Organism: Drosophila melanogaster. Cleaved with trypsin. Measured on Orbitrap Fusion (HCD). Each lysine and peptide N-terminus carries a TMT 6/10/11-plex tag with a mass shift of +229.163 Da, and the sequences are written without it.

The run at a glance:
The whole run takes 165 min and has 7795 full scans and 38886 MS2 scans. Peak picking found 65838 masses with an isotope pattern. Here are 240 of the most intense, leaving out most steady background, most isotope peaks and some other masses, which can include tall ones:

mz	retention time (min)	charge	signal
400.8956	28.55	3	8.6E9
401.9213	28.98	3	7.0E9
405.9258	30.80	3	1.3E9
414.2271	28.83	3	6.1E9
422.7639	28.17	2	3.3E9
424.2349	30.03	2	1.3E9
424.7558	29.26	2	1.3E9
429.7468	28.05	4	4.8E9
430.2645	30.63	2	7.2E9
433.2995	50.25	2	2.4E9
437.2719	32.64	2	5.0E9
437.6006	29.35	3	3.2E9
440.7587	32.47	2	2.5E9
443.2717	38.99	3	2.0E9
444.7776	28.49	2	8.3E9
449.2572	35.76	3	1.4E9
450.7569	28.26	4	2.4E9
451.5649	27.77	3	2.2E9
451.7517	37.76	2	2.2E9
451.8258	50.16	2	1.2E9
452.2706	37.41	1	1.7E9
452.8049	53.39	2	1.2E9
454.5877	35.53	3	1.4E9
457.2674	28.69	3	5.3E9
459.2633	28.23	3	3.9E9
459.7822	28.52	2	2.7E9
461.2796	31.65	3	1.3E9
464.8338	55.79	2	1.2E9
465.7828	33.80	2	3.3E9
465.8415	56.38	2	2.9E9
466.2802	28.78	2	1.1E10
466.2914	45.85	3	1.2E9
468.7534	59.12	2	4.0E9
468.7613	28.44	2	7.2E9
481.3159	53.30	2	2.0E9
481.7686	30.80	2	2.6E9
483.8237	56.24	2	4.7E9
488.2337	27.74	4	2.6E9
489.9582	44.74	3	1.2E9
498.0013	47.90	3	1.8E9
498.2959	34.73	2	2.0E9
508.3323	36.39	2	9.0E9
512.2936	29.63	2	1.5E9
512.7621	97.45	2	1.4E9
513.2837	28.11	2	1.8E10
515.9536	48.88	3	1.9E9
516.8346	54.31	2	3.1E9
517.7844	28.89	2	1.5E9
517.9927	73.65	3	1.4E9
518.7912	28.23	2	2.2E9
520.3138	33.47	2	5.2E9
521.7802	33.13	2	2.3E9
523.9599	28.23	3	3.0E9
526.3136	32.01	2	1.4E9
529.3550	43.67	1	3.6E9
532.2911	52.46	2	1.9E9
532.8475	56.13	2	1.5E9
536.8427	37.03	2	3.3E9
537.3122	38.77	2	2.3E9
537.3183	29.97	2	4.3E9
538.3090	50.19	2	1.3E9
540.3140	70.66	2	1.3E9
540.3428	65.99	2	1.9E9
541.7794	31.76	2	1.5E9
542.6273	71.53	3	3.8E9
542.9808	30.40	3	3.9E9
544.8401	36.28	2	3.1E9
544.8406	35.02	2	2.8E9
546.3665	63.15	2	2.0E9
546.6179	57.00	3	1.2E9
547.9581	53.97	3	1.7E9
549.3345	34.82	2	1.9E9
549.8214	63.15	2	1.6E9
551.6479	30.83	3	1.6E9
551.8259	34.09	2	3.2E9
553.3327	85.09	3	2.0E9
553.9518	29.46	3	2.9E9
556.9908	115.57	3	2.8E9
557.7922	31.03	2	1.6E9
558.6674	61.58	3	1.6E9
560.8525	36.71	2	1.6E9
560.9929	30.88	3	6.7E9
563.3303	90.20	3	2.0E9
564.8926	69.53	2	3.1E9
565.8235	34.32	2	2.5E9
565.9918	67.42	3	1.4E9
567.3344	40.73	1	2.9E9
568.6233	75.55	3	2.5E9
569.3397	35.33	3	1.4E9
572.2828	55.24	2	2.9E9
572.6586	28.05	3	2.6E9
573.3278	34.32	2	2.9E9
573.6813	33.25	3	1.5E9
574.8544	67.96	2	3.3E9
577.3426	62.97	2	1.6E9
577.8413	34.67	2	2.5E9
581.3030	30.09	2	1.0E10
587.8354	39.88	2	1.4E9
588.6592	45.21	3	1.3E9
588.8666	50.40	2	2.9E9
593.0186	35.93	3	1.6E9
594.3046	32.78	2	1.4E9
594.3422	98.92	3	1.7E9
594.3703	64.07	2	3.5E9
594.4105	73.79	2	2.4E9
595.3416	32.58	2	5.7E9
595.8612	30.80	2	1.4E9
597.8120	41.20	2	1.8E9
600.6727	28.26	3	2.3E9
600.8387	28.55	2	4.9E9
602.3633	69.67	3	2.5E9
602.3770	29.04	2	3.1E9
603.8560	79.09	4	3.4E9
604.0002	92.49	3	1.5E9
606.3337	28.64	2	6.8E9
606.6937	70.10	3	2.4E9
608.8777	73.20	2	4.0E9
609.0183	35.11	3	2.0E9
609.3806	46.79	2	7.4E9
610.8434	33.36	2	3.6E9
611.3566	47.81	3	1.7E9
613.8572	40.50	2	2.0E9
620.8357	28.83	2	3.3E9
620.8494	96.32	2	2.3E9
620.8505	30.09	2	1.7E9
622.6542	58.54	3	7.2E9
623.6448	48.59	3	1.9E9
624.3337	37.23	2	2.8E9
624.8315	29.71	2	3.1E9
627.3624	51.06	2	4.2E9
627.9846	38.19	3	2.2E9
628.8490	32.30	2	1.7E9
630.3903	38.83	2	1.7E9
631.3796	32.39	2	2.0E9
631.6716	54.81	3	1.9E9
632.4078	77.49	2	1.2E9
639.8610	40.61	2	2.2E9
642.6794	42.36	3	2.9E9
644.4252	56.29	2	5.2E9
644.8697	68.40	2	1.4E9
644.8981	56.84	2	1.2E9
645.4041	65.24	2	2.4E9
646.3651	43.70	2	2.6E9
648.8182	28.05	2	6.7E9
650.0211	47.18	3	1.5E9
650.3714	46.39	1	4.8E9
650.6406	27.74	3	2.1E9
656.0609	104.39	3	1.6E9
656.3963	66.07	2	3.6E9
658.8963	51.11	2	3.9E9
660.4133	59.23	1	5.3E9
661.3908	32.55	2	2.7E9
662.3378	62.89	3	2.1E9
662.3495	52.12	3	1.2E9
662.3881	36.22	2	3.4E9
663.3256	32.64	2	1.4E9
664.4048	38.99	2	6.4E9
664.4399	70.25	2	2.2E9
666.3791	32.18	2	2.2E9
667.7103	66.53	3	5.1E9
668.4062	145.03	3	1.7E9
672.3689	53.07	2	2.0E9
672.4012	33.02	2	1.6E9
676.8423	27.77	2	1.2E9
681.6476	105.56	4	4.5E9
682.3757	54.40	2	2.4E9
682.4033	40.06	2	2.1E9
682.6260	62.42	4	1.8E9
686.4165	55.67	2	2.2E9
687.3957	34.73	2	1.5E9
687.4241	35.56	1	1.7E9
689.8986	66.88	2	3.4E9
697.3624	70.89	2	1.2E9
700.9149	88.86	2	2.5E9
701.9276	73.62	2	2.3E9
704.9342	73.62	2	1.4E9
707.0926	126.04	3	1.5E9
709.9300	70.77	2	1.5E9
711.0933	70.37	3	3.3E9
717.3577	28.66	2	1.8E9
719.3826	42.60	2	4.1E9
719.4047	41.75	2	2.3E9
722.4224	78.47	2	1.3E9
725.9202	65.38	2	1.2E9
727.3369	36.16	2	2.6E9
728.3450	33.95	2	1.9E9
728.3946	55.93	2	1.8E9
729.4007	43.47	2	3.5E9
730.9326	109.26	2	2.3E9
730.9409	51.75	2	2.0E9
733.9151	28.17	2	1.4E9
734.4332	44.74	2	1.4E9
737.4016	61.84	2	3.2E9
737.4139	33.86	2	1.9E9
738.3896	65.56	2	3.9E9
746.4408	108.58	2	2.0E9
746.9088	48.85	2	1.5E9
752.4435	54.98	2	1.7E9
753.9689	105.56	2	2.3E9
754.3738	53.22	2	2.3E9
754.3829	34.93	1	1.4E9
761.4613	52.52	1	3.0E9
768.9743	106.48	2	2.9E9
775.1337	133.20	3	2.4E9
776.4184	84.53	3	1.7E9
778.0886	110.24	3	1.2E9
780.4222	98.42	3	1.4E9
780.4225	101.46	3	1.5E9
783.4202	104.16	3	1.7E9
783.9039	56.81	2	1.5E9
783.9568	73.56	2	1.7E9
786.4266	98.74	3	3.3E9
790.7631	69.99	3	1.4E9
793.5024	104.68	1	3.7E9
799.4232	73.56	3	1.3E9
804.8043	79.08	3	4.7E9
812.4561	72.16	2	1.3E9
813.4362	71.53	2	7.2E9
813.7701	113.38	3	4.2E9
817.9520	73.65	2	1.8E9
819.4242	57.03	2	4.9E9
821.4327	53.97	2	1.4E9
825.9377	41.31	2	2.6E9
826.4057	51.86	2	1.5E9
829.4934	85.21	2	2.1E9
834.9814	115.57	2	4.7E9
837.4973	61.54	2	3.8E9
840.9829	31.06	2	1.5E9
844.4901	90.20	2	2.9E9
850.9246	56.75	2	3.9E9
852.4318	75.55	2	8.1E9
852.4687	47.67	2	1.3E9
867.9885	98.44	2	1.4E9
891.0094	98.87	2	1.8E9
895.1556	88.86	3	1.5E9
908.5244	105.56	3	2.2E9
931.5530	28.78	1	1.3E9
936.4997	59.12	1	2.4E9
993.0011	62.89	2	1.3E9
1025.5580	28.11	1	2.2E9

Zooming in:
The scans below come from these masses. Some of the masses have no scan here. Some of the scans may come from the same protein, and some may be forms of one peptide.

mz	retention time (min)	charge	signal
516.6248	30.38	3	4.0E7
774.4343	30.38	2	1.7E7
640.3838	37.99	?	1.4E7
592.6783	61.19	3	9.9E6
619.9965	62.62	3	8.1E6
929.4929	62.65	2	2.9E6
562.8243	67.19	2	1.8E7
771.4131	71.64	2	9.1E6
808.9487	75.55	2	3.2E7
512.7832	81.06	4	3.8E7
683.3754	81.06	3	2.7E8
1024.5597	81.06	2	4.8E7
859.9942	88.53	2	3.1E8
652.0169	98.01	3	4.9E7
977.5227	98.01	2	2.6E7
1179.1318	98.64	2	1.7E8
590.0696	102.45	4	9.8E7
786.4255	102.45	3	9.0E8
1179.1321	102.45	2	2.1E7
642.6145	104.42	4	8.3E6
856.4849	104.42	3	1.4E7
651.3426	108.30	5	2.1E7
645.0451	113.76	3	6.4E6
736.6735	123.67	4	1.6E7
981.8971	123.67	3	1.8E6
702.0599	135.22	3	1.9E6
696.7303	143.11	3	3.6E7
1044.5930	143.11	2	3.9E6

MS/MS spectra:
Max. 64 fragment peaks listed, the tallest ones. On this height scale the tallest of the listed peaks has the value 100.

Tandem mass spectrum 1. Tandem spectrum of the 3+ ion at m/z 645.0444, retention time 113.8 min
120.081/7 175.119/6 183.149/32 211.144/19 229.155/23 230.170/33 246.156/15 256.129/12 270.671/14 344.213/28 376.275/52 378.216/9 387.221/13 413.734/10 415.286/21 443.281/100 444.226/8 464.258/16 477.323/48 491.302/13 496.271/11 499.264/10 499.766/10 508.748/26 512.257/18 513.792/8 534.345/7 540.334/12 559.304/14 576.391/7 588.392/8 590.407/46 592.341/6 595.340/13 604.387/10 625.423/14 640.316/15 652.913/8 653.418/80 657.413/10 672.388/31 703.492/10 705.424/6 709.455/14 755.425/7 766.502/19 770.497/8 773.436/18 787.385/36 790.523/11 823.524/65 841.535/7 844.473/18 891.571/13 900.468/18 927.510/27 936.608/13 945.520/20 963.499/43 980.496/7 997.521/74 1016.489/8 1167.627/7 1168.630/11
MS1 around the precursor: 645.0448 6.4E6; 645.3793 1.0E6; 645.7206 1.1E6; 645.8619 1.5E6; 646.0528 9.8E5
Likeliest peptide: NVPILGLPLFQHEAR
Certainty: 0.99
From: RE07815p (Ugt317A1, Q9W228)
Peak labels:
b2	443.281
b4	653.418
y8	997.521
b6	823.524
y6	787.385
tag ion	230.170
int(PI-CO)	183.149
b1	344.213
a2	415.286
int(PI)	211.144
b5	766.502
y7	900.468
y4	512.257
y2	246.156
y5	640.316
a4	625.423
b7	936.608
b3	540.334
y8²⁺ iso1	499.766
y8²⁺	499.264
y10	1167.627
imm(F)	120.081
y8-NH3	980.496
y1	175.119

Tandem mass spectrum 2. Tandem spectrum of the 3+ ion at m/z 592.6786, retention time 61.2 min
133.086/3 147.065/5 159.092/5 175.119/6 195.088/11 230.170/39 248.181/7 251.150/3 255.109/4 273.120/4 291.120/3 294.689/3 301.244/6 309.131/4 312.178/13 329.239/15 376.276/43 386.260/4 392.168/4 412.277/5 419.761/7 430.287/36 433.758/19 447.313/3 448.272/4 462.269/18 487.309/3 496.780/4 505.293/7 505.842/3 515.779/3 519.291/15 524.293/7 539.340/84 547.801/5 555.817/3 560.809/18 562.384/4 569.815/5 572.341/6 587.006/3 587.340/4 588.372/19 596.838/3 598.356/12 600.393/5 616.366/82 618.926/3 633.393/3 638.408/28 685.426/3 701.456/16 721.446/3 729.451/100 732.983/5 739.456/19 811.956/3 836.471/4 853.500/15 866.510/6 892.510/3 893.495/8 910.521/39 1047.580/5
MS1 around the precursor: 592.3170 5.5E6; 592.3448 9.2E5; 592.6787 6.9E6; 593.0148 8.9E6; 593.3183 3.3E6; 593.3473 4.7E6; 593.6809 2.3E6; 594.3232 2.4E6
Likeliest peptide: VTWLHGNTVYK
Certainty: 0.99
From: Sidestep VIII, isoform B (side-VIII, A8DYJ6)
Peak labels:
b4	729.451
y2	539.340
b3	616.366
y1	376.276
y6	910.521
tag ion	230.170
b2	430.287
y3	638.408
y4	739.456
b5²⁺	433.758
a3	588.372
b6²⁺	462.269
b8-H2O²⁺	560.809
a4	701.456
y5	853.500
b7²⁺	519.291
b1	329.239
b3-H2O	598.356
int(HG)	195.088
y6-NH3	893.495
y7²⁺	524.293
a1	301.244
b5	866.510
y7	1047.580
b8²⁺	569.815
imm(W)	159.092
b2-H2O	412.277
int(HGN)	309.131
parent-NH3³⁺ iso1	587.340
y5-NH3	836.471
int(GNT)	273.120
int(GNT-H2O)	255.109
parent-NH3³⁺	587.006
y6-H2O	892.510
y7-NH3²⁺	515.779
int(LH)	251.150
y4-H2O	721.446

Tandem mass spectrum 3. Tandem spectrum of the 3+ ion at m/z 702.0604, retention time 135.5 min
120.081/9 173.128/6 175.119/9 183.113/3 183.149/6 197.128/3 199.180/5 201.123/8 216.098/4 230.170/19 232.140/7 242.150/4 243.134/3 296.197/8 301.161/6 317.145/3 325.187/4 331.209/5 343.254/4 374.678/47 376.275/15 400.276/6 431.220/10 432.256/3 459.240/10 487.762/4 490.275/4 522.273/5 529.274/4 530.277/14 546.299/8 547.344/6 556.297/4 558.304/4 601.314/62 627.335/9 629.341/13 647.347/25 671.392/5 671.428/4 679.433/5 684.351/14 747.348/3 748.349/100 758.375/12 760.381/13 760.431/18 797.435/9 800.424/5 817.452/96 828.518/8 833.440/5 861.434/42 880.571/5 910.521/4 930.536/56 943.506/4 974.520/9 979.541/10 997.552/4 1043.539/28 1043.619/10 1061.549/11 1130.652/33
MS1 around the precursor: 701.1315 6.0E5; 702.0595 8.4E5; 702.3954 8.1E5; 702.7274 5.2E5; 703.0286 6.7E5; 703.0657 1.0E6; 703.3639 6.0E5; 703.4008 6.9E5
Likeliest peptide: NDAAM(+15.99)LLSIIGITNTVGR
Certainty: 0.99
From: GH22266p (Dmel\CG13907, Q9W0L6)
Peak labels:
b5	748.349
y8	817.452
b4	601.314
y9	930.536
b6	861.434
y11	1130.652
b8-H2O	1043.539
y6	647.347
tag ion	230.170
y7	760.431
b5-CH4SO	684.351
b3	530.277
y6-H2O	629.341
b8	1061.549
b2	459.240
y10	1043.619
y1	175.119
b7	974.520
b6-CH4SO	797.435
y5	546.299
int(LS)	201.123
y2	232.140
int(LS-CO)	173.128
y3	331.209
y8-NH3	800.424
a6	833.440
y5-NH3	529.274
b8-CH4SO	997.552
int(TN)	216.098
b7-CH4SO	910.521
y4	432.256
int(LS-H2O)	183.113
int(TNT)	317.145

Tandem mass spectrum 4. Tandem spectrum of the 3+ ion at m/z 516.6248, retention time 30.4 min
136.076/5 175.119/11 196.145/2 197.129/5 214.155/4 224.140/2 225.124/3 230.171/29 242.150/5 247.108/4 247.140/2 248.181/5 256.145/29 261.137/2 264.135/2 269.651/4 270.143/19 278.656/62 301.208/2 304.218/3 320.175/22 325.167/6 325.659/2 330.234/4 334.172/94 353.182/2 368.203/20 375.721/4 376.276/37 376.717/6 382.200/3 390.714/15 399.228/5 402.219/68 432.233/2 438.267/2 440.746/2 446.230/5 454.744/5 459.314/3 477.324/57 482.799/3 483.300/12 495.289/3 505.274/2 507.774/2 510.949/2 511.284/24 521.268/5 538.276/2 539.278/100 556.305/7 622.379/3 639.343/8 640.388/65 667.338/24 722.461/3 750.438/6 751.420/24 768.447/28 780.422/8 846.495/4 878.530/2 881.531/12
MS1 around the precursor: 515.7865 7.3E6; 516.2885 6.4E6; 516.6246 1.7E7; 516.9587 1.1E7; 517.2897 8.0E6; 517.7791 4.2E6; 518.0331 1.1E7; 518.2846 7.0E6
Likeliest peptide: GDHQLQYTK
Certainty: 0.99
From: thioredoxin-dependent peroxiredoxin (Prx4, Q9V3Q4)
Peak labels:
b3	539.278
b4²⁺	334.172
b2	402.219
y3	640.388
y2	477.324
y1	376.276
tag ion	230.171
y4	768.447
y4-NH3	751.420
a3	511.284
b4	667.338
b3²⁺	270.143
b5²⁺	390.714
y5	881.531
b5	780.422
a4	639.343
b4-H2O²⁺	325.167
y4-H2O	750.438
b6-NH3²⁺	446.230
int(QL)	242.150
b6²⁺	454.744
imm(Y)	136.076
b3-H2O	521.268
y4-H2O²⁺	375.721
int(QL-CO)	214.155
y3-H2O	622.379
b5-NH3²⁺	382.200
y2-H2O	459.314
b3-H2O²⁺	261.137
parent-NH3³⁺	510.949
b4-NH3²⁺	325.659

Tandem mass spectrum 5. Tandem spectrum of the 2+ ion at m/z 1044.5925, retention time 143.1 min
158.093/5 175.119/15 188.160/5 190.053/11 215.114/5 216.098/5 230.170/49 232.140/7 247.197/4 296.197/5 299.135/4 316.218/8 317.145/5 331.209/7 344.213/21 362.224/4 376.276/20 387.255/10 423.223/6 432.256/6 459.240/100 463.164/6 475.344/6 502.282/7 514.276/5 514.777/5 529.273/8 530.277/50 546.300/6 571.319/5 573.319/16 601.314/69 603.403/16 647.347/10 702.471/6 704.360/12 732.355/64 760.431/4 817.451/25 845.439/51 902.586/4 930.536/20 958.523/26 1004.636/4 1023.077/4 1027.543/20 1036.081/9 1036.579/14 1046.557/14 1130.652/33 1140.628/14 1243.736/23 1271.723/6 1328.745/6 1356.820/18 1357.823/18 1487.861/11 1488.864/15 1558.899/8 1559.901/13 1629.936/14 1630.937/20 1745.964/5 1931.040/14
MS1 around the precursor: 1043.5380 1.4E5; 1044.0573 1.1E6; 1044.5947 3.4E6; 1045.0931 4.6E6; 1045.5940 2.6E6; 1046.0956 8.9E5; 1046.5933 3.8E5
Relative to scan 3, the neutral mass is about 15.99 Da lighter. The peaks in common include that scan's y3, y4, y5, y6, y7, y8, y9 and y11. Moved by the same mass: that scan's b5 to 732.355, b6 to 845.439, b7 to 958.523.
Likeliest peptide: NDAAMLLSIIGITNTVGR
Certainty: 0.99
From: GH22266p (Dmel\CG13907, Q9W0L6)
Peak labels:
b2	459.240
b4	601.314
b5	732.355
b6	845.439
b3	530.277
tag ion	230.170
y11	1130.652
b7	958.523
y8	817.451
y12	1243.736
b1	344.213
y16 iso1	1630.937
b8-H2O	1027.543
y9	930.536
y13 iso1	1357.823
y13	1356.820
a4	573.319
y14 iso1	1488.864
y1	175.119
y16	1629.936
b9-H2O	1140.628
parent-NH3²⁺ iso1	1036.579
y15 iso1	1559.901
a5	704.360
y14	1487.861
y6	647.347
parent-NH3²⁺	1036.081
a1	316.218
y5-NH3	529.273
y15	1558.899
y3	331.209
a3	502.282
y2	232.140
y5	546.300
y4	432.256
b11	1328.745
b10	1271.723
y1-NH3	158.093
int(TN)	216.098
int(TNT)	317.145
y2-NH3	215.114
y7	760.431
int(TNT-H2O)	299.135

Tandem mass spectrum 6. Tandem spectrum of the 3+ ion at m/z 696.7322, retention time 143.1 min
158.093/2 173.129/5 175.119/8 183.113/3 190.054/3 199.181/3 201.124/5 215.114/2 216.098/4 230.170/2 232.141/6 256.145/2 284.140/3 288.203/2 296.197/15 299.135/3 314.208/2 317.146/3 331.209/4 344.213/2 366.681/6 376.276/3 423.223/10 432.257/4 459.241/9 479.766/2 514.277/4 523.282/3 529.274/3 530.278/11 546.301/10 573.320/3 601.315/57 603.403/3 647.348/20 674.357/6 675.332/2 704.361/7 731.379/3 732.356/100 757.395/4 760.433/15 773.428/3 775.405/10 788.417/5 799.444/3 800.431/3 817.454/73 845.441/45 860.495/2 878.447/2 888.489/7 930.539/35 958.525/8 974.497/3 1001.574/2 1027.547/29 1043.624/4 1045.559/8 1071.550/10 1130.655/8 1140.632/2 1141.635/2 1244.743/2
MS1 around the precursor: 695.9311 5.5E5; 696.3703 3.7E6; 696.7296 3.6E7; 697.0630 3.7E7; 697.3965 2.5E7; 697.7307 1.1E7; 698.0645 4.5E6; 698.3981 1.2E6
Same neutral mass as scan 5, in a different charge state and at about the same time. The peaks in common include scan 5's y3, y4, y5, y6, y7, y8, y9 and y11.
Likeliest peptide: NDAAMLLSIIGITNTVGR
Certainty: 0.90
From: GH22266p (Dmel\CG13907, Q9W0L6)
Peak labels:
b5	732.356
y8	817.454
b4	601.315
b6	845.441
y9	930.539
b8-H2O	1027.547
y6	647.348
int(LLS-H2O)	296.197
y7	760.433
b3	530.278
y5	546.301
b2	459.241
y11	1130.655
b7	958.525
b8	1045.559
y1	175.119
a5	704.361
y2	232.141
int(LS)	201.124
int(LS-CO)	173.129
y10	1043.624
int(TN)	216.098
y4	432.257
y3	331.209
a4	573.320
int(LS-H2O)	183.113
y5-NH3	529.274
int(TNT)	317.146
y8-NH3	800.431
y8-H2O	799.444
int(TNT-H2O)	299.135
tag ion	230.170
y2-NH3	215.114
b9-H2O iso1	1141.635
b9-H2O	1140.632
int(LLS)	314.208
y1-NH3	158.093
b1	344.213

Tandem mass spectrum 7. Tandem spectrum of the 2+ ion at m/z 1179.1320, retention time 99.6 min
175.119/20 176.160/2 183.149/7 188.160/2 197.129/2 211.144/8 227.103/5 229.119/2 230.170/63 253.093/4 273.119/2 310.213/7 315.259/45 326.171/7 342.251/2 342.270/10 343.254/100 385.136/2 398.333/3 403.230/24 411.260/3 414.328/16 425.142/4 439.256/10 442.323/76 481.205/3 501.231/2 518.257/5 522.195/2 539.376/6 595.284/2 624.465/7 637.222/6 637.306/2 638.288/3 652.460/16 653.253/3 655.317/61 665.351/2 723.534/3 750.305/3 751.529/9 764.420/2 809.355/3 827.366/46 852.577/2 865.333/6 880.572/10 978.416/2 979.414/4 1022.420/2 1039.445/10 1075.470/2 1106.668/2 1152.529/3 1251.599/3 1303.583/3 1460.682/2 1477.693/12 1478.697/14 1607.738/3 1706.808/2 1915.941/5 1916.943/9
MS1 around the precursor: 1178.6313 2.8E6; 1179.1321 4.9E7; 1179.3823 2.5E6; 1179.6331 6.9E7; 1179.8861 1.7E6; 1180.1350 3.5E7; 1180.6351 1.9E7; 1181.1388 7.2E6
Likeliest peptide: IVPIVEPEVLPDGDHDLDR
Certainty: 0.99
From: Fructose-bisphosphate aldolase (Ald1, P07764)
Peak labels:
b1	343.254
b2	442.323
tag ion	230.170
y5	655.317
y7	827.366
a1	315.259
y3	403.230
y1	175.119
b4	652.460
a2	414.328
y13 iso1	1478.697
y13	1477.693
b6	880.572
y9	1039.445
int(PIVE)	439.256
b5	751.529
y17 iso1	1916.943
int(PI)	211.144
int(PI-CO)	183.149
int(VEP)	326.171
int(VPI)	310.213
a4	624.465
int(PDGDHD)	637.222
b3	539.376
y17	1915.941
y4	518.257
int(EP)	227.103
int(DH)	253.093
int(DGDH)	425.142
y10	1152.529
a5	723.534
y11	1251.599
int(DHDL)	481.205
y7-H2O	809.355
y5-NH3	638.288
y5-H2O	637.306
int(PDGDH)	522.195
b8	1106.668
y4-NH3	501.231
int(VE)	229.119
int(PIVEPE)	665.351
int(VP)	197.129
int(PDGD)	385.136
y9-NH3	1022.420
y2-NH3	273.119
a6	852.577

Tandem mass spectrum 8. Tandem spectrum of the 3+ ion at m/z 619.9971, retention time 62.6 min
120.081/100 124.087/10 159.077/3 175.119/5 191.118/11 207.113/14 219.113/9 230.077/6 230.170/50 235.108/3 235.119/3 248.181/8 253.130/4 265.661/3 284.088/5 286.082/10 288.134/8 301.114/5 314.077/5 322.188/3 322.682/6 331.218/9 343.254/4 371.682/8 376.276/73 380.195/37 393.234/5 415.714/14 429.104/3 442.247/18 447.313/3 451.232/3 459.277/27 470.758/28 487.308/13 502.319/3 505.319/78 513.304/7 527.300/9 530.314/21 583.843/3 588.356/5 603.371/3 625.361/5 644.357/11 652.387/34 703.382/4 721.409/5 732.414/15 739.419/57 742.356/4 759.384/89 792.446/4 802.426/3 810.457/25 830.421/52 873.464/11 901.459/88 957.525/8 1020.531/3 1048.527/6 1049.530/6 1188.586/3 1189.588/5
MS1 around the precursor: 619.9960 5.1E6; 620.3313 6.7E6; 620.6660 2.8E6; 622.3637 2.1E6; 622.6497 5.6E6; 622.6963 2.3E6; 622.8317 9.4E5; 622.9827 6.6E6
Likeliest peptide: TQANDAAFASFEK
Certainty: 0.99
From: LD23875p (Dmel\CG10565, Q9VP77)
Peak labels:
imm(F)	120.081
b5	759.384
b7	901.459
y2	505.319
y1	376.276
y4	739.419
b6	830.421
tag ion	230.170
y3	652.387
b2	459.277
y5	810.457
b3	530.314
b2-NH3	442.247
int(SF-CO)	207.113
y2-H2O	487.308
a7	873.464
b4	644.357
int(AF-CO)	191.118
int(AF)	219.113
b1	331.218
y6	957.525
b8 iso1	1049.530
int(ND)	230.077
b8	1048.527
int(AND)	301.114
y4-H2O	721.409
b10-H2O iso1	1189.588
y5-H2O	792.446
b5-NH3	742.356
a3	502.319
a6	802.426
b10-H2O	1188.586
a8	1020.531
int(AS)	159.077
int(SF)	235.108

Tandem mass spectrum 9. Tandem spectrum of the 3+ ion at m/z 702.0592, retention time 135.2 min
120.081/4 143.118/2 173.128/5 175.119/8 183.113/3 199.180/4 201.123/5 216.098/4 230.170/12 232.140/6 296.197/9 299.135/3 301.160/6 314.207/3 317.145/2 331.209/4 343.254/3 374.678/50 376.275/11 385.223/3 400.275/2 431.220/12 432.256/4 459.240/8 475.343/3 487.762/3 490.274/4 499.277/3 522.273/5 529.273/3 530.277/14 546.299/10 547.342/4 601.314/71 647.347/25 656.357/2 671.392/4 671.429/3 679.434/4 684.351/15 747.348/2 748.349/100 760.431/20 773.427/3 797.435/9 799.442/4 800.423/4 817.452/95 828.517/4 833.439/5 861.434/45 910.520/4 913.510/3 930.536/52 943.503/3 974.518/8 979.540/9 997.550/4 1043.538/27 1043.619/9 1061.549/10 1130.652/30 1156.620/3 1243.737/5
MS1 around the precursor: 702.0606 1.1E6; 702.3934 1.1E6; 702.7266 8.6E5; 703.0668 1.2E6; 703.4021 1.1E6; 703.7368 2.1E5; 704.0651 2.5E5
The same precursor as scan 3 and at about the same time. Shared peaks include that scan's y4, y5, y6, y7, y8, y9, y10 and y11.
Likeliest peptide: NDAAM(+15.99)LLSIIGITNTVGR
Certainty: 0.99
From: GH22266p (Dmel\CG13907, Q9W0L6)
Peak labels:
b5	748.349
y8	817.452
b4	601.314
y9	930.536
b6	861.434
y11	1130.652
b8-H2O	1043.538
y6	647.347
y7	760.431
b5-CH4SO	684.351
b3	530.277
tag ion	230.170
y5	546.299
b8	1061.549
y10	1043.619
int(LLS-H2O)	296.197
b6-CH4SO	797.435
b2	459.240
b7	974.518
y1	175.119
y2	232.140
a6	833.439
int(LS-CO)	173.128
int(LS)	201.123
y12	1243.737
y8-NH3	800.423
int(TN)	216.098
b8-CH4SO	997.550
b7-CH4SO	910.520
y8-H2O	799.442
y4	432.256
y3	331.209
y5-NH3	529.273
int(LS-H2O)	183.113
b9-H2O	1156.620
y9-NH3	913.510
int(TNT-H2O)	299.135
int(LLS)	314.207
int(TNT)	317.145

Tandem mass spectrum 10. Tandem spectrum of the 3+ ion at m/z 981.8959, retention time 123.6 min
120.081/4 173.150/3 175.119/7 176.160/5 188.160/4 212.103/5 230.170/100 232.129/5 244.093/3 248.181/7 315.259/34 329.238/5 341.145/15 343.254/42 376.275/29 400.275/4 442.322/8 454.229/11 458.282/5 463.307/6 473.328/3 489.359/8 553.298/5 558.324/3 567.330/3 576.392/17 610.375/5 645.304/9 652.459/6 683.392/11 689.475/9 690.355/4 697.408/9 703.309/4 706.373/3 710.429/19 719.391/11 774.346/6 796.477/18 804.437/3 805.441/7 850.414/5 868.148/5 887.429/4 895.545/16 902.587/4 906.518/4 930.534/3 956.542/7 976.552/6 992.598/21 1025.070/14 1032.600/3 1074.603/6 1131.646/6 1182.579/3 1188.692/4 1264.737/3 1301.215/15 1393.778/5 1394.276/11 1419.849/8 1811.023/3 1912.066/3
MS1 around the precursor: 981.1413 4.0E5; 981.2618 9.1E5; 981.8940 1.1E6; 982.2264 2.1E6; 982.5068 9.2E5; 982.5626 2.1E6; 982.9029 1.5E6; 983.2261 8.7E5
Likeliest peptide: LPNELVHTYLDTIGRPVVSFSK
Certainty: 0.99
From: Dolichyl-diphosphooligosaccharide--protein glycosyltransferase subunit 1 (CG33303-RA, R9S0M5)
Peak labels:
tag ion	230.170
b1	343.254
a1	315.259
y1	376.275
y7	992.598
y11²⁺	710.429
b5	796.477
b6	895.545
y21²⁺	1301.215
int(PNE)	341.145
b16²⁺	1025.070
int(PNEL)	454.229
b4	683.392
y4	697.408
y11	1419.849
y15²⁺	956.542
b15²⁺	976.552
y2	463.307
b17²⁺	1074.603
y3	610.375
int(PN)	212.103
int(PNELV)	553.298
int(PNELVH)	690.355
imm(F)	120.081
y9-NH3	1188.692
b8²⁺	567.330
y15	1912.066
b7	1032.600
b12-H2O²⁺	804.437
int(NE)	244.093
y14	1811.023
b8-H2O²⁺	558.324

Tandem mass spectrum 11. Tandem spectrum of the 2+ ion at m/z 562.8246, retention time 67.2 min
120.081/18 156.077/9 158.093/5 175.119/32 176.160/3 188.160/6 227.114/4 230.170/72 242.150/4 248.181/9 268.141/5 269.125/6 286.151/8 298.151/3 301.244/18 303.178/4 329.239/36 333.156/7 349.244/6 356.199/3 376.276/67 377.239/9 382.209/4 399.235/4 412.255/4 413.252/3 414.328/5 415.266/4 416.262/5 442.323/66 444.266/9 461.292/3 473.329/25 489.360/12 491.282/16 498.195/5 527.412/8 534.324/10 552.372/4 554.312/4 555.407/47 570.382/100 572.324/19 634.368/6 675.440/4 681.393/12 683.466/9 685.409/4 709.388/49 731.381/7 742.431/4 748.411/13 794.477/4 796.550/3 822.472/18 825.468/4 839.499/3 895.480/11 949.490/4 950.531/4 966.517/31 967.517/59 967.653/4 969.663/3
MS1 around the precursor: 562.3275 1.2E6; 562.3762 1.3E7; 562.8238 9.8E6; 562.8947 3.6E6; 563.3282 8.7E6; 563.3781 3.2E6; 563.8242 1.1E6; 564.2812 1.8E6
Likeliest peptide: FNAFLQR
Certainty: 0.65
From: phospholipase A2 (CG6718, Q29R25), if the peptide is right
Peak labels:
tag ion	230.170
b4	709.388
y1	175.119
imm(F)	120.081
b5	822.472
b2	491.282
y6	748.411
a4	681.393
a3	534.324
b1	377.239
y2-NH3	286.151
int(NAF)	333.156
y6-NH3	731.381
a1	349.244
y5	634.368
y1-NH3	158.093
y3	416.262
b6	950.531
y3-NH3	399.235
parent-NH3²⁺	554.312
a5	794.477
y2	303.178

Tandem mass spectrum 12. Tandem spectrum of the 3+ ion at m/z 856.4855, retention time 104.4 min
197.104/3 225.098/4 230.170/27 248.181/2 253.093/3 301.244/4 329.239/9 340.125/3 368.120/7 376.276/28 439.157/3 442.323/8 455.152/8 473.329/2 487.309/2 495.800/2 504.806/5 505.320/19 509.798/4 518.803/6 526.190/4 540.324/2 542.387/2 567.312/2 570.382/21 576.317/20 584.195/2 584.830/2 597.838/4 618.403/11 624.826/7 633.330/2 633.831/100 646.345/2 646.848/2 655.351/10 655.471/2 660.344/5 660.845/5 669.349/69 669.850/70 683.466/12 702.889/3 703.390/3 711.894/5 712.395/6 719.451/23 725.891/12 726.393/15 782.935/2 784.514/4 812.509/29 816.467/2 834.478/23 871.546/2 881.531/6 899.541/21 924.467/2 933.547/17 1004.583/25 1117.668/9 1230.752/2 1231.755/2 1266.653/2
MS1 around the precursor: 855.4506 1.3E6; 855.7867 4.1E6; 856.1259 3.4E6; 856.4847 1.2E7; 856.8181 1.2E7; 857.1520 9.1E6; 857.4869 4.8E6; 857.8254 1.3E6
Likeliest peptide: VLQLESHDDALIAVDTLEK
Certainty: 0.99
From: Vacuolar protein-sorting-associated protein 36 (Vps36, Q9VU87)
Peak labels:
b9²⁺	633.831
b10²⁺ iso1	669.850
b10²⁺	669.349
b5	812.509
y1	376.276
tag ion	230.170
y7	1004.583
y4	719.451
y5	834.478
b3	570.382
b6	899.541
b8²⁺	576.317
y2	505.320
y6	933.547
b11²⁺ iso1	726.393
b11²⁺	725.891
b4	683.466
y3	618.403
b1	329.239
y8	1117.668
int(SHDD)	455.152
b2	442.323
b9-H2O²⁺	624.826
int(HDD)	368.120
b7²⁺	518.803
b6-H2O	881.531
b10-H2O²⁺ iso1	660.845
b10-H2O²⁺	660.344
a1	301.244
a5	784.514
int(SH)	225.098
b7-H2O²⁺	509.798
int(HDDA)	439.157
int(HD)	253.093
int(SHD)	340.125
int(SH-CO)	197.104
a6	871.546
b8-H2O²⁺	567.312
a4	655.471
y9 iso1	1231.755
y2-H2O	487.309
b9	1266.653
y5-H2O	816.467
a3	542.387
y9	1230.752

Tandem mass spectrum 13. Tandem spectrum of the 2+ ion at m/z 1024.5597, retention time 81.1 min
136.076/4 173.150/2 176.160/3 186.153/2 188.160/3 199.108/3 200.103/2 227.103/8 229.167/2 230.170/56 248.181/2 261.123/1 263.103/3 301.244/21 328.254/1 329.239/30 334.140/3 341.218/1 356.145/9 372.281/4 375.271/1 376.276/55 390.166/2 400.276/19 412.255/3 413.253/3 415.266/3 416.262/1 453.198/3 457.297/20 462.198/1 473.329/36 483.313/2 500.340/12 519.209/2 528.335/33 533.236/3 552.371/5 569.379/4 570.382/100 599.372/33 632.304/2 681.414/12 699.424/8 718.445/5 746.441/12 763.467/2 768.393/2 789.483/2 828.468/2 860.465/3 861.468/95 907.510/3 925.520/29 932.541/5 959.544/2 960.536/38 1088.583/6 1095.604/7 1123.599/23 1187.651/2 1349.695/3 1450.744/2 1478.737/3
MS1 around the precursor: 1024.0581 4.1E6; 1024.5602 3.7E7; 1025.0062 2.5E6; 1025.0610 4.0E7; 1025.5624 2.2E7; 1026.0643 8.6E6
Likeliest peptide: VAGAAFDVYPEEPPK
Certainty: 0.99
From: GH03305p (Phgdh, Q9VKI8)
Peak labels:
y3	570.382
b7	861.468
tag ion	230.170
y1	376.276
b8	960.536
y2	473.329
b5	599.372
b4	528.335
b1	329.239
y6	925.520
b9	1123.599
a1	301.244
b3	457.297
b2	400.276
a4	500.340
b6	746.441
y4-H2O	681.414
int(PEE)	356.145
int(PE)	227.103
y4	699.424
a9	1095.604
y7	1088.583
y3-H2O	552.371
a8	932.541
a6	718.445
a2	372.281
imm(Y)	136.076
int(PE-CO)	199.108
b12	1478.737
int(AFD)	334.140
y6-H2O	907.510
b11	1349.695
int(PEEP)	453.198
int(FD)	263.103
int(YPEE)	519.209
y5	828.468
int(YPE)	390.166
y8	1187.651
int(AGA)	200.103
a12	1450.744
int(YP)	261.123

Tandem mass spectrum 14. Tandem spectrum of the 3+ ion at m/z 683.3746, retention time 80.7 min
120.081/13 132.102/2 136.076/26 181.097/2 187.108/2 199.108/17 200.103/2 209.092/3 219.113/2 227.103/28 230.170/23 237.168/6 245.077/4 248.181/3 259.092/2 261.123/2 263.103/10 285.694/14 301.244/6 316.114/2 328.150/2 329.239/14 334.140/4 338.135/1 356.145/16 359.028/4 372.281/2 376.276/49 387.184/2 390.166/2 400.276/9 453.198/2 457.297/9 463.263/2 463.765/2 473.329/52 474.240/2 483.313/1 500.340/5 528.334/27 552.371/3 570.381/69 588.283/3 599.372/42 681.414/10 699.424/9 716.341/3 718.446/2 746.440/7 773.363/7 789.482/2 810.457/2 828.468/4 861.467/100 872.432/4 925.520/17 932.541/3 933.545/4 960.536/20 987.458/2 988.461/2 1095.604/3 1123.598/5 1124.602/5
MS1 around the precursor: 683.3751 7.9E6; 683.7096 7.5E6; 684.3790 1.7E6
The same neutral mass as scan 13, at another charge and at about the same time. The peaks in common include that scan's b8, b9, y1, y2, y3, y4, y5 and y6.
Likeliest peptide: VAGAAFDVYPEEPPK
Certainty: 0.99
From: GH03305p (Phgdh, Q9VKI8)
Peak labels:
b7	861.467
y3	570.381
y2	473.329
y1	376.276
b5	599.372
int(PE)	227.103
b4	528.334
imm(Y)	136.076
tag ion	230.170
b8	960.536
y6	925.520
int(PE-CO)	199.108
int(PEE)	356.145
y3²⁺	285.694
b1	329.239
imm(F)	120.081
y4-H2O	681.414
int(FD)	263.103
b2	400.276
y4	699.424
b3	457.297
b6	746.440
y2²⁺	237.168
a1	301.244
a4	500.340
b9 iso1	1124.602
b9	1123.598
y5	828.468
int(AFD)	334.140
a8 iso1	933.545
a8	932.541
y3-H2O	552.371
a9	1095.604
int(PE-H2O)	209.092
int(EE)	259.092
y5-H2O	810.457
int(YPE)	390.166
a6	718.446
int(YP)	261.123
int(AGA)	200.103
int(PEEP)	453.198
y6²⁺ iso1	463.765
int(AF)	219.113
y6²⁺	463.263
a2	372.281
int(PEE-H2O)	338.135

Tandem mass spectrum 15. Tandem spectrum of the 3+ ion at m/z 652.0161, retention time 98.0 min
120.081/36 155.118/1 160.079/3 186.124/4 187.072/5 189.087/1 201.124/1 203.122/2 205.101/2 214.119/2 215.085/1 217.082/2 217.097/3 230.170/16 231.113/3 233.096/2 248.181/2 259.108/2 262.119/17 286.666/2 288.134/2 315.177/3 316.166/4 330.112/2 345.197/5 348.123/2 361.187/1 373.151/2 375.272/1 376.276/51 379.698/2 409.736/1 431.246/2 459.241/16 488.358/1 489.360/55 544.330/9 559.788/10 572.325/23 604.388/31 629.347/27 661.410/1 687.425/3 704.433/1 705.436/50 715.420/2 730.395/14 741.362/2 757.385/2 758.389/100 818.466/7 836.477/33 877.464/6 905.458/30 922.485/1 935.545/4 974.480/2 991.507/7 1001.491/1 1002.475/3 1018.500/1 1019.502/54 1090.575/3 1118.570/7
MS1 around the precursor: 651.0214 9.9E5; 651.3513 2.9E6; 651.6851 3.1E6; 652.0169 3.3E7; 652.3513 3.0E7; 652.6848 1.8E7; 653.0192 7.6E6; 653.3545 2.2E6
Likeliest peptide: DNLGEFNVMTDIK
Certainty: 0.99
From: phospholipase A2 (CG6718, Q29R25)
Peak labels:
b5	758.389
y2	489.360
b7	1019.502
y1	376.276
y4	705.436
imm(F)	120.081
y5	836.477
y3	604.388
b6	905.458
b4	629.347
b3	572.325
int(FN)	262.119
tag ion	230.170
b2	459.241
a5	730.395
a3	544.330
b8	1118.570
a7	991.507
y5-H2O	818.466
a6	877.464
b1	345.197
int(GE)	187.072
int(NV-CO)	186.124
y6	935.545
a8	1090.575
y4-H2O	687.425
b7-NH3	1002.475
int(MTD)	348.123
int(MT)	233.096
int(TD)	217.082
int(NV)	214.119
int(MTD-H2O)	330.112
b5-NH3	741.362
int(MT-CO)	205.101
a2	431.246
b7-H2O	1001.491
y5-H2O²⁺	409.736
int(FNV)	361.187
int(TD-CO)	189.087
int(MT-H2O)	215.085

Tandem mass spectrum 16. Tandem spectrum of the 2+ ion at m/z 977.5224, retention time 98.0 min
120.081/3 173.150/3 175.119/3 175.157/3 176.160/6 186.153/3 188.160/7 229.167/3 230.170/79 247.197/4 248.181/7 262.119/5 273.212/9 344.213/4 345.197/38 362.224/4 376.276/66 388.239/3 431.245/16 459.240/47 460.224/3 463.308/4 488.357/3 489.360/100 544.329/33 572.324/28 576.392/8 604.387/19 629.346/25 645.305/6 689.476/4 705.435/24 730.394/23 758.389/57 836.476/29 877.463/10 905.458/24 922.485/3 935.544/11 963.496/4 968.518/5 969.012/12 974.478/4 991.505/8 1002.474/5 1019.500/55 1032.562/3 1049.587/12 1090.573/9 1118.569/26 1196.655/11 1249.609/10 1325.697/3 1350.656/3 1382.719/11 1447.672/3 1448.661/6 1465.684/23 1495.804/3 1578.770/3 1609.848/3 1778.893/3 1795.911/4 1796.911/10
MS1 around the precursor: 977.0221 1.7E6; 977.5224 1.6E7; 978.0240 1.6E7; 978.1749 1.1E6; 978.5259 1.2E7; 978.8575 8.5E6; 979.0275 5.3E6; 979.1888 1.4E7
Same neutral mass as scan 15, at another charge and at about the same time. Recurring here: scan 15's b7, b8, y1, y2, y3, y4, y5 and y6.
Likeliest peptide: DNLGEFNVMTDIK
Certainty: 0.99
From: phospholipase A2 (CG6718, Q29R25)
Peak labels:
y2	489.360
tag ion	230.170
y1	376.276
b5	758.389
b7	1019.500
b2	459.240
b1	345.197
a3	544.329
y5	836.476
b3	572.324
b8	1118.569
b4	629.346
y4	705.435
b6	905.458
a5	730.394
b11	1465.684
y3	604.387
a2	431.245
parent-NH3²⁺	969.012
y7	1049.587
y6	935.544
y8	1196.655
y10	1382.719
a6	877.463
b9	1249.609
a8	1090.573
a7	991.505
b11-NH3	1448.661
parent-H2O²⁺	968.518
int(FN)	262.119
b7-NH3	1002.474
y12	1609.848
y9	1325.697
b10	1350.656
imm(F)	120.081
b12	1578.770
b11-H2O	1447.672
y11	1495.804
y7-NH3	1032.562

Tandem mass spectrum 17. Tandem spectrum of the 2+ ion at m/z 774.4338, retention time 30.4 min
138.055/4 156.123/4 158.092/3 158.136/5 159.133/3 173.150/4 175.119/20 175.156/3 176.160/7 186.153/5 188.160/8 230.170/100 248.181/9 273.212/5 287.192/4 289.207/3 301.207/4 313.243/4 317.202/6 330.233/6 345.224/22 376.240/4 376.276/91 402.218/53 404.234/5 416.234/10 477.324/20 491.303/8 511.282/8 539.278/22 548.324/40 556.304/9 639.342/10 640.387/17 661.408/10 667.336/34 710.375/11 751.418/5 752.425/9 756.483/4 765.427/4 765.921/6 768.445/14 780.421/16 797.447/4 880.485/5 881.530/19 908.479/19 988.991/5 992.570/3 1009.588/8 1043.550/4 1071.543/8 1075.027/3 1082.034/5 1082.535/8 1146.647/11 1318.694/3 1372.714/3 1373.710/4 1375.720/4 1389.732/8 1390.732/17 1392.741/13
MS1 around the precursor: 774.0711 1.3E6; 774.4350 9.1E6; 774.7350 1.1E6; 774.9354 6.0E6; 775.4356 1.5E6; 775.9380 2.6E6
The same neutral mass as scan 4, at another charge and at about the same time. Shared peaks include scan 4's b3, b4, b5, y1, y2, y3, y4 and y5.
Likeliest peptide: GDHQLQYTK
Certainty: 0.99
From: thioredoxin-dependent peroxiredoxin (Prx4, Q9V3Q4)
Peak labels:
tag ion	230.170
y1	376.276
b2	402.218
b4	667.336
b3	539.278
y2	477.324
b6	908.479
y5	881.530
y3	640.387
b5	780.421
y4	768.445
y7	1146.647
a4	639.342
a5	752.425
a3	511.282
b7	1071.543
y6	1009.588
parent-NH3²⁺	765.921
a6	880.485
y4-NH3	751.418
a7	1043.550
b1	287.192
parent-H2O²⁺	765.427
y6-NH3	992.570

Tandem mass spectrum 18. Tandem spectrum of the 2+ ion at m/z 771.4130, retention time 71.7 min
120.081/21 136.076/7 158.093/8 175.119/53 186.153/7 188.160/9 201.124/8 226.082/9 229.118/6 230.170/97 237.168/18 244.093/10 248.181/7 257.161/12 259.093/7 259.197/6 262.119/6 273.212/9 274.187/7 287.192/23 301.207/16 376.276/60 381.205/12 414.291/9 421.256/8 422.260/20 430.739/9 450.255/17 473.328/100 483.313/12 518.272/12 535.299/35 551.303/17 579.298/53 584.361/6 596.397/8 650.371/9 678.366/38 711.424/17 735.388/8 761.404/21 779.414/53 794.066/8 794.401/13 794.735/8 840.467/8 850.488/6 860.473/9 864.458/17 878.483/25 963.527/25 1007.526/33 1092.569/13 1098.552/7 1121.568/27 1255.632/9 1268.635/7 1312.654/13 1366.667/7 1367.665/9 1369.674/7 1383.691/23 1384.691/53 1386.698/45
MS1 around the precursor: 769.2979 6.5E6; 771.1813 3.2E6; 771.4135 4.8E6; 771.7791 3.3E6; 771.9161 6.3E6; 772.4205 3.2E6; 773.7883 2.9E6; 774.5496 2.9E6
Likeliest peptide: GYEVTVENFVR
Certainty: 0.99
From: Putative GPI-anchor transamidase (PIG-K, Q8T4E1)
Peak labels:
tag ion	230.170
y1	175.119
b5	779.414
b3	579.298
b4	678.366
y4	535.299
b7	1007.526
b8	1121.568
y8	963.527
b6	878.483
b1	287.192
b5-H2O	761.404
imm(F)	120.081
a2	422.260
b2	450.255
a3	551.303
y7	864.458
y9	1092.569
y4-NH3	518.272
y2-NH3	257.161
int(EN)	244.093
a4	650.371
y10	1255.632
b6-H2O	860.473
int(EN-H2O)	226.082
int(VT)	201.124
y3	421.256
y1-NH3	158.093
imm(Y)	136.076
b9	1268.635
y2	274.187
a6	850.488
a1	259.197
int(NF)	262.119
int(EV)	229.118

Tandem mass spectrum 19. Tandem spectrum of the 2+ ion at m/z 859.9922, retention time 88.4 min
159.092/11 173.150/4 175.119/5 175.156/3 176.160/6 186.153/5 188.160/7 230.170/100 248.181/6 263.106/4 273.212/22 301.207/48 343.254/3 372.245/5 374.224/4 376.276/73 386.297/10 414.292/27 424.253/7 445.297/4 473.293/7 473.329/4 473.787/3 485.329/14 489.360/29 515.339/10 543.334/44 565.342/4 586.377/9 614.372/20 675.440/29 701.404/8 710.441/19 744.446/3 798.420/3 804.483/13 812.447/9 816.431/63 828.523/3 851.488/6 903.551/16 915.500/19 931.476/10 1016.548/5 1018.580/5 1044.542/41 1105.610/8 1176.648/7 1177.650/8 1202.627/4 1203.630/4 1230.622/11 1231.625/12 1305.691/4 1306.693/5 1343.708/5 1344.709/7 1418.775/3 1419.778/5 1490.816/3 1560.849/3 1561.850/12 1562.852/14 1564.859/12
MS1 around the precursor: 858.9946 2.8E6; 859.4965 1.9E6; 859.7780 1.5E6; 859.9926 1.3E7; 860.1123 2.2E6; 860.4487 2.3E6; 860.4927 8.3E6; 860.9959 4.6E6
Likeliest peptide: ALEASDVEWIK
Certainty: 0.99
From: Serine/threonine-protein kinase Genghis Khan (gek, Q9W1B0)
Peak labels:
tag ion	230.170
y1	376.276
b6	816.431
b1	301.207
b3	543.334
b8	1044.542
y3	675.440
y2	489.360
b2	414.292
a1	273.212
b4	614.372
b7	915.500
y5	903.551
y4	804.483
b9 iso1	1231.625
b9	1230.622
imm(W)	159.092
a3	515.339
a2	386.297
a4	586.377
b5	701.404
y8 iso1	1177.650
y7	1105.610
y8	1176.648
b10 iso1	1344.709
a8	1016.548
y9 iso1	1306.693
y6	1018.580
b10	1343.708
y10 iso1	1419.778
a9 iso1	1203.630
a9	1202.627
y9	1305.691
y10	1418.775
b6-H2O	798.420

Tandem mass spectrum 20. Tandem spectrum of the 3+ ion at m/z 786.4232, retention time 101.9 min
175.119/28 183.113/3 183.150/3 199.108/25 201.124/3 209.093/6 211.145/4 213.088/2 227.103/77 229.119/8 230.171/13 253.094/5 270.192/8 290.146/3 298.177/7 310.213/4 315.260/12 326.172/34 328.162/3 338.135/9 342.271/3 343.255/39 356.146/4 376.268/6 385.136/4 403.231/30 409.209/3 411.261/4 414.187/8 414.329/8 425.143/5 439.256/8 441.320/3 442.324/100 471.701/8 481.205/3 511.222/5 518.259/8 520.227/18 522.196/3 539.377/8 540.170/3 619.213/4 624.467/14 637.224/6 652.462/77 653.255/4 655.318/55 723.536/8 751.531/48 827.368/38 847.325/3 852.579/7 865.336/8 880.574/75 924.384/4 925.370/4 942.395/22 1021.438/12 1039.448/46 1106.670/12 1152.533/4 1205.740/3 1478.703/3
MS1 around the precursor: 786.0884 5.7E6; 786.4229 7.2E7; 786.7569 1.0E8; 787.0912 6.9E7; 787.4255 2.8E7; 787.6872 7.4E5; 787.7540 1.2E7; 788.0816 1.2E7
The same neutral mass as scan 7, in a different charge state, but 2 min later. The peaks in common include that scan's b8, y1, y3, y4, y5, y7, y9 and y10.
Likeliest peptide: IVPIVEPEVLPDGDHDLDR
Certainty: 0.99
From: Fructose-bisphosphate aldolase (Ald1, P07764)
Peak labels:
b2	442.324
b4	652.462
int(EP)	227.103
b6	880.574
y5	655.318
b5	751.531
y9	1039.448
b1	343.255
y7	827.368
int(VEP)	326.172
y3	403.231
y1	175.119
int(EP-CO)	199.108
y8	942.395
y9²⁺	520.227
a4	624.467
tag ion	230.171
y9-H2O	1021.438
b8	1106.670
a1	315.260
int(EPE-H2O)	338.135
y4	518.259
int(PIVE)	439.256
int(VE)	229.119
y7²⁺	414.187
y8²⁺	471.701
b3	539.377
a5	723.536
a2	414.329
a6	852.579
int(EP-H2O)	209.093
int(PDGDHD)	637.224
y9-H2O²⁺	511.222
int(DGDH)	425.143
int(DH)	253.094
int(PDGD)	385.136
int(PI)	211.145
int(VPI)	310.213
y8-H2O	924.384
int(EPE)	356.146
y10	1152.533
y8-NH3	925.370
int(PI-CO)	183.150
y2	290.146
y5²⁺	328.162
int(DHDL)	481.205
int(VE-CO)	201.124
int(PDGDH)	522.196
b9	1205.740
int(PD)	213.088

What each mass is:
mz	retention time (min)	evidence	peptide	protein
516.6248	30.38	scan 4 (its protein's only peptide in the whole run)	GDHQLQYTK	Prx4 (rests on one peptide)
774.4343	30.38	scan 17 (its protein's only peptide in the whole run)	GDHQLQYTK	Prx4 (rests on one peptide)
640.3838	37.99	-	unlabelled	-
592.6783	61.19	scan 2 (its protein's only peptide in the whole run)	VTWLHGNTVYK	side-VIII (rests on one peptide)
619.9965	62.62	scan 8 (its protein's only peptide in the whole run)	TQANDAAFASFEK	LD23875p (Q9VP77) (rests on one peptide)
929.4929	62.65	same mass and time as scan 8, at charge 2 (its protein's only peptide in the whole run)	TQANDAAFASFEK	LD23875p (Q9VP77) (rests on one peptide)
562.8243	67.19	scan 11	FNAFLQR (uncertain)	phospholipase A2 (Q29R25), if the peptide is right
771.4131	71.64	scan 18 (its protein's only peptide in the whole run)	GYEVTVENFVR	PIG-K (rests on one peptide)
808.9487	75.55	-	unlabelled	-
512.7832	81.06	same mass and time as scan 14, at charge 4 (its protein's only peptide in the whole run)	VAGAAFDVYPEEPPK	Phgdh (rests on one peptide)
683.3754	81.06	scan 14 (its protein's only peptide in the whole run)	VAGAAFDVYPEEPPK	Phgdh (rests on one peptide)
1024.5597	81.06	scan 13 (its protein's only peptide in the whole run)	VAGAAFDVYPEEPPK	Phgdh (rests on one peptide)
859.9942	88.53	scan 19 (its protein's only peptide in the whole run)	ALEASDVEWIK	gek (rests on one peptide)
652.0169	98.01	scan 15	DNLGEFNVMTDIK	phospholipase A2 (Q29R25)
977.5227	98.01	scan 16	DNLGEFNVMTDIK	phospholipase A2 (Q29R25)
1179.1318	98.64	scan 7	IVPIVEPEVLPDGDHDLDR	Ald1
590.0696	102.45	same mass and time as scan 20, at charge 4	IVPIVEPEVLPDGDHDLDR	Ald1
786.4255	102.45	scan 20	IVPIVEPEVLPDGDHDLDR	Ald1
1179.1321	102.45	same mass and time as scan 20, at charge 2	IVPIVEPEVLPDGDHDLDR	Ald1
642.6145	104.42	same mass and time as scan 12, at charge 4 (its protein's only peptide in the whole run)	VLQLESHDDALIAVDTLEK	Vps36 (rests on one peptide)
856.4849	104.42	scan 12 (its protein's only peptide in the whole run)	VLQLESHDDALIAVDTLEK	Vps36 (rests on one peptide)
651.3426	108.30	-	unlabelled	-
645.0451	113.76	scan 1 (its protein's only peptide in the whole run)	NVPILGLPLFQHEAR	Ugt317A1 (rests on one peptide)
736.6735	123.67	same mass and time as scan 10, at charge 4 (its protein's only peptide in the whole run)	LPNELVHTYLDTIGRPVVSFSK	Dolichyl-diphosphooligosaccharide--protein glycosyltransferase subunit 1 (R9S0M5) (rests on one peptide)
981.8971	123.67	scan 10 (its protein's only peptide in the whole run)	LPNELVHTYLDTIGRPVVSFSK	Dolichyl-diphosphooligosaccharide--protein glycosyltransferase subunit 1 (R9S0M5) (rests on one peptide)
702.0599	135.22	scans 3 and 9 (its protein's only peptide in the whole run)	NDAAM(+15.99)LLSIIGITNTVGR	GH22266p (Q9W0L6) (rests on one peptide)
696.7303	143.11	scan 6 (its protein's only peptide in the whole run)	NDAAMLLSIIGITNTVGR	GH22266p (Q9W0L6) (rests on one peptide)
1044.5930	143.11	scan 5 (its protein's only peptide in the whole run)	NDAAMLLSIIGITNTVGR	GH22266p (Q9W0L6) (rests on one peptide)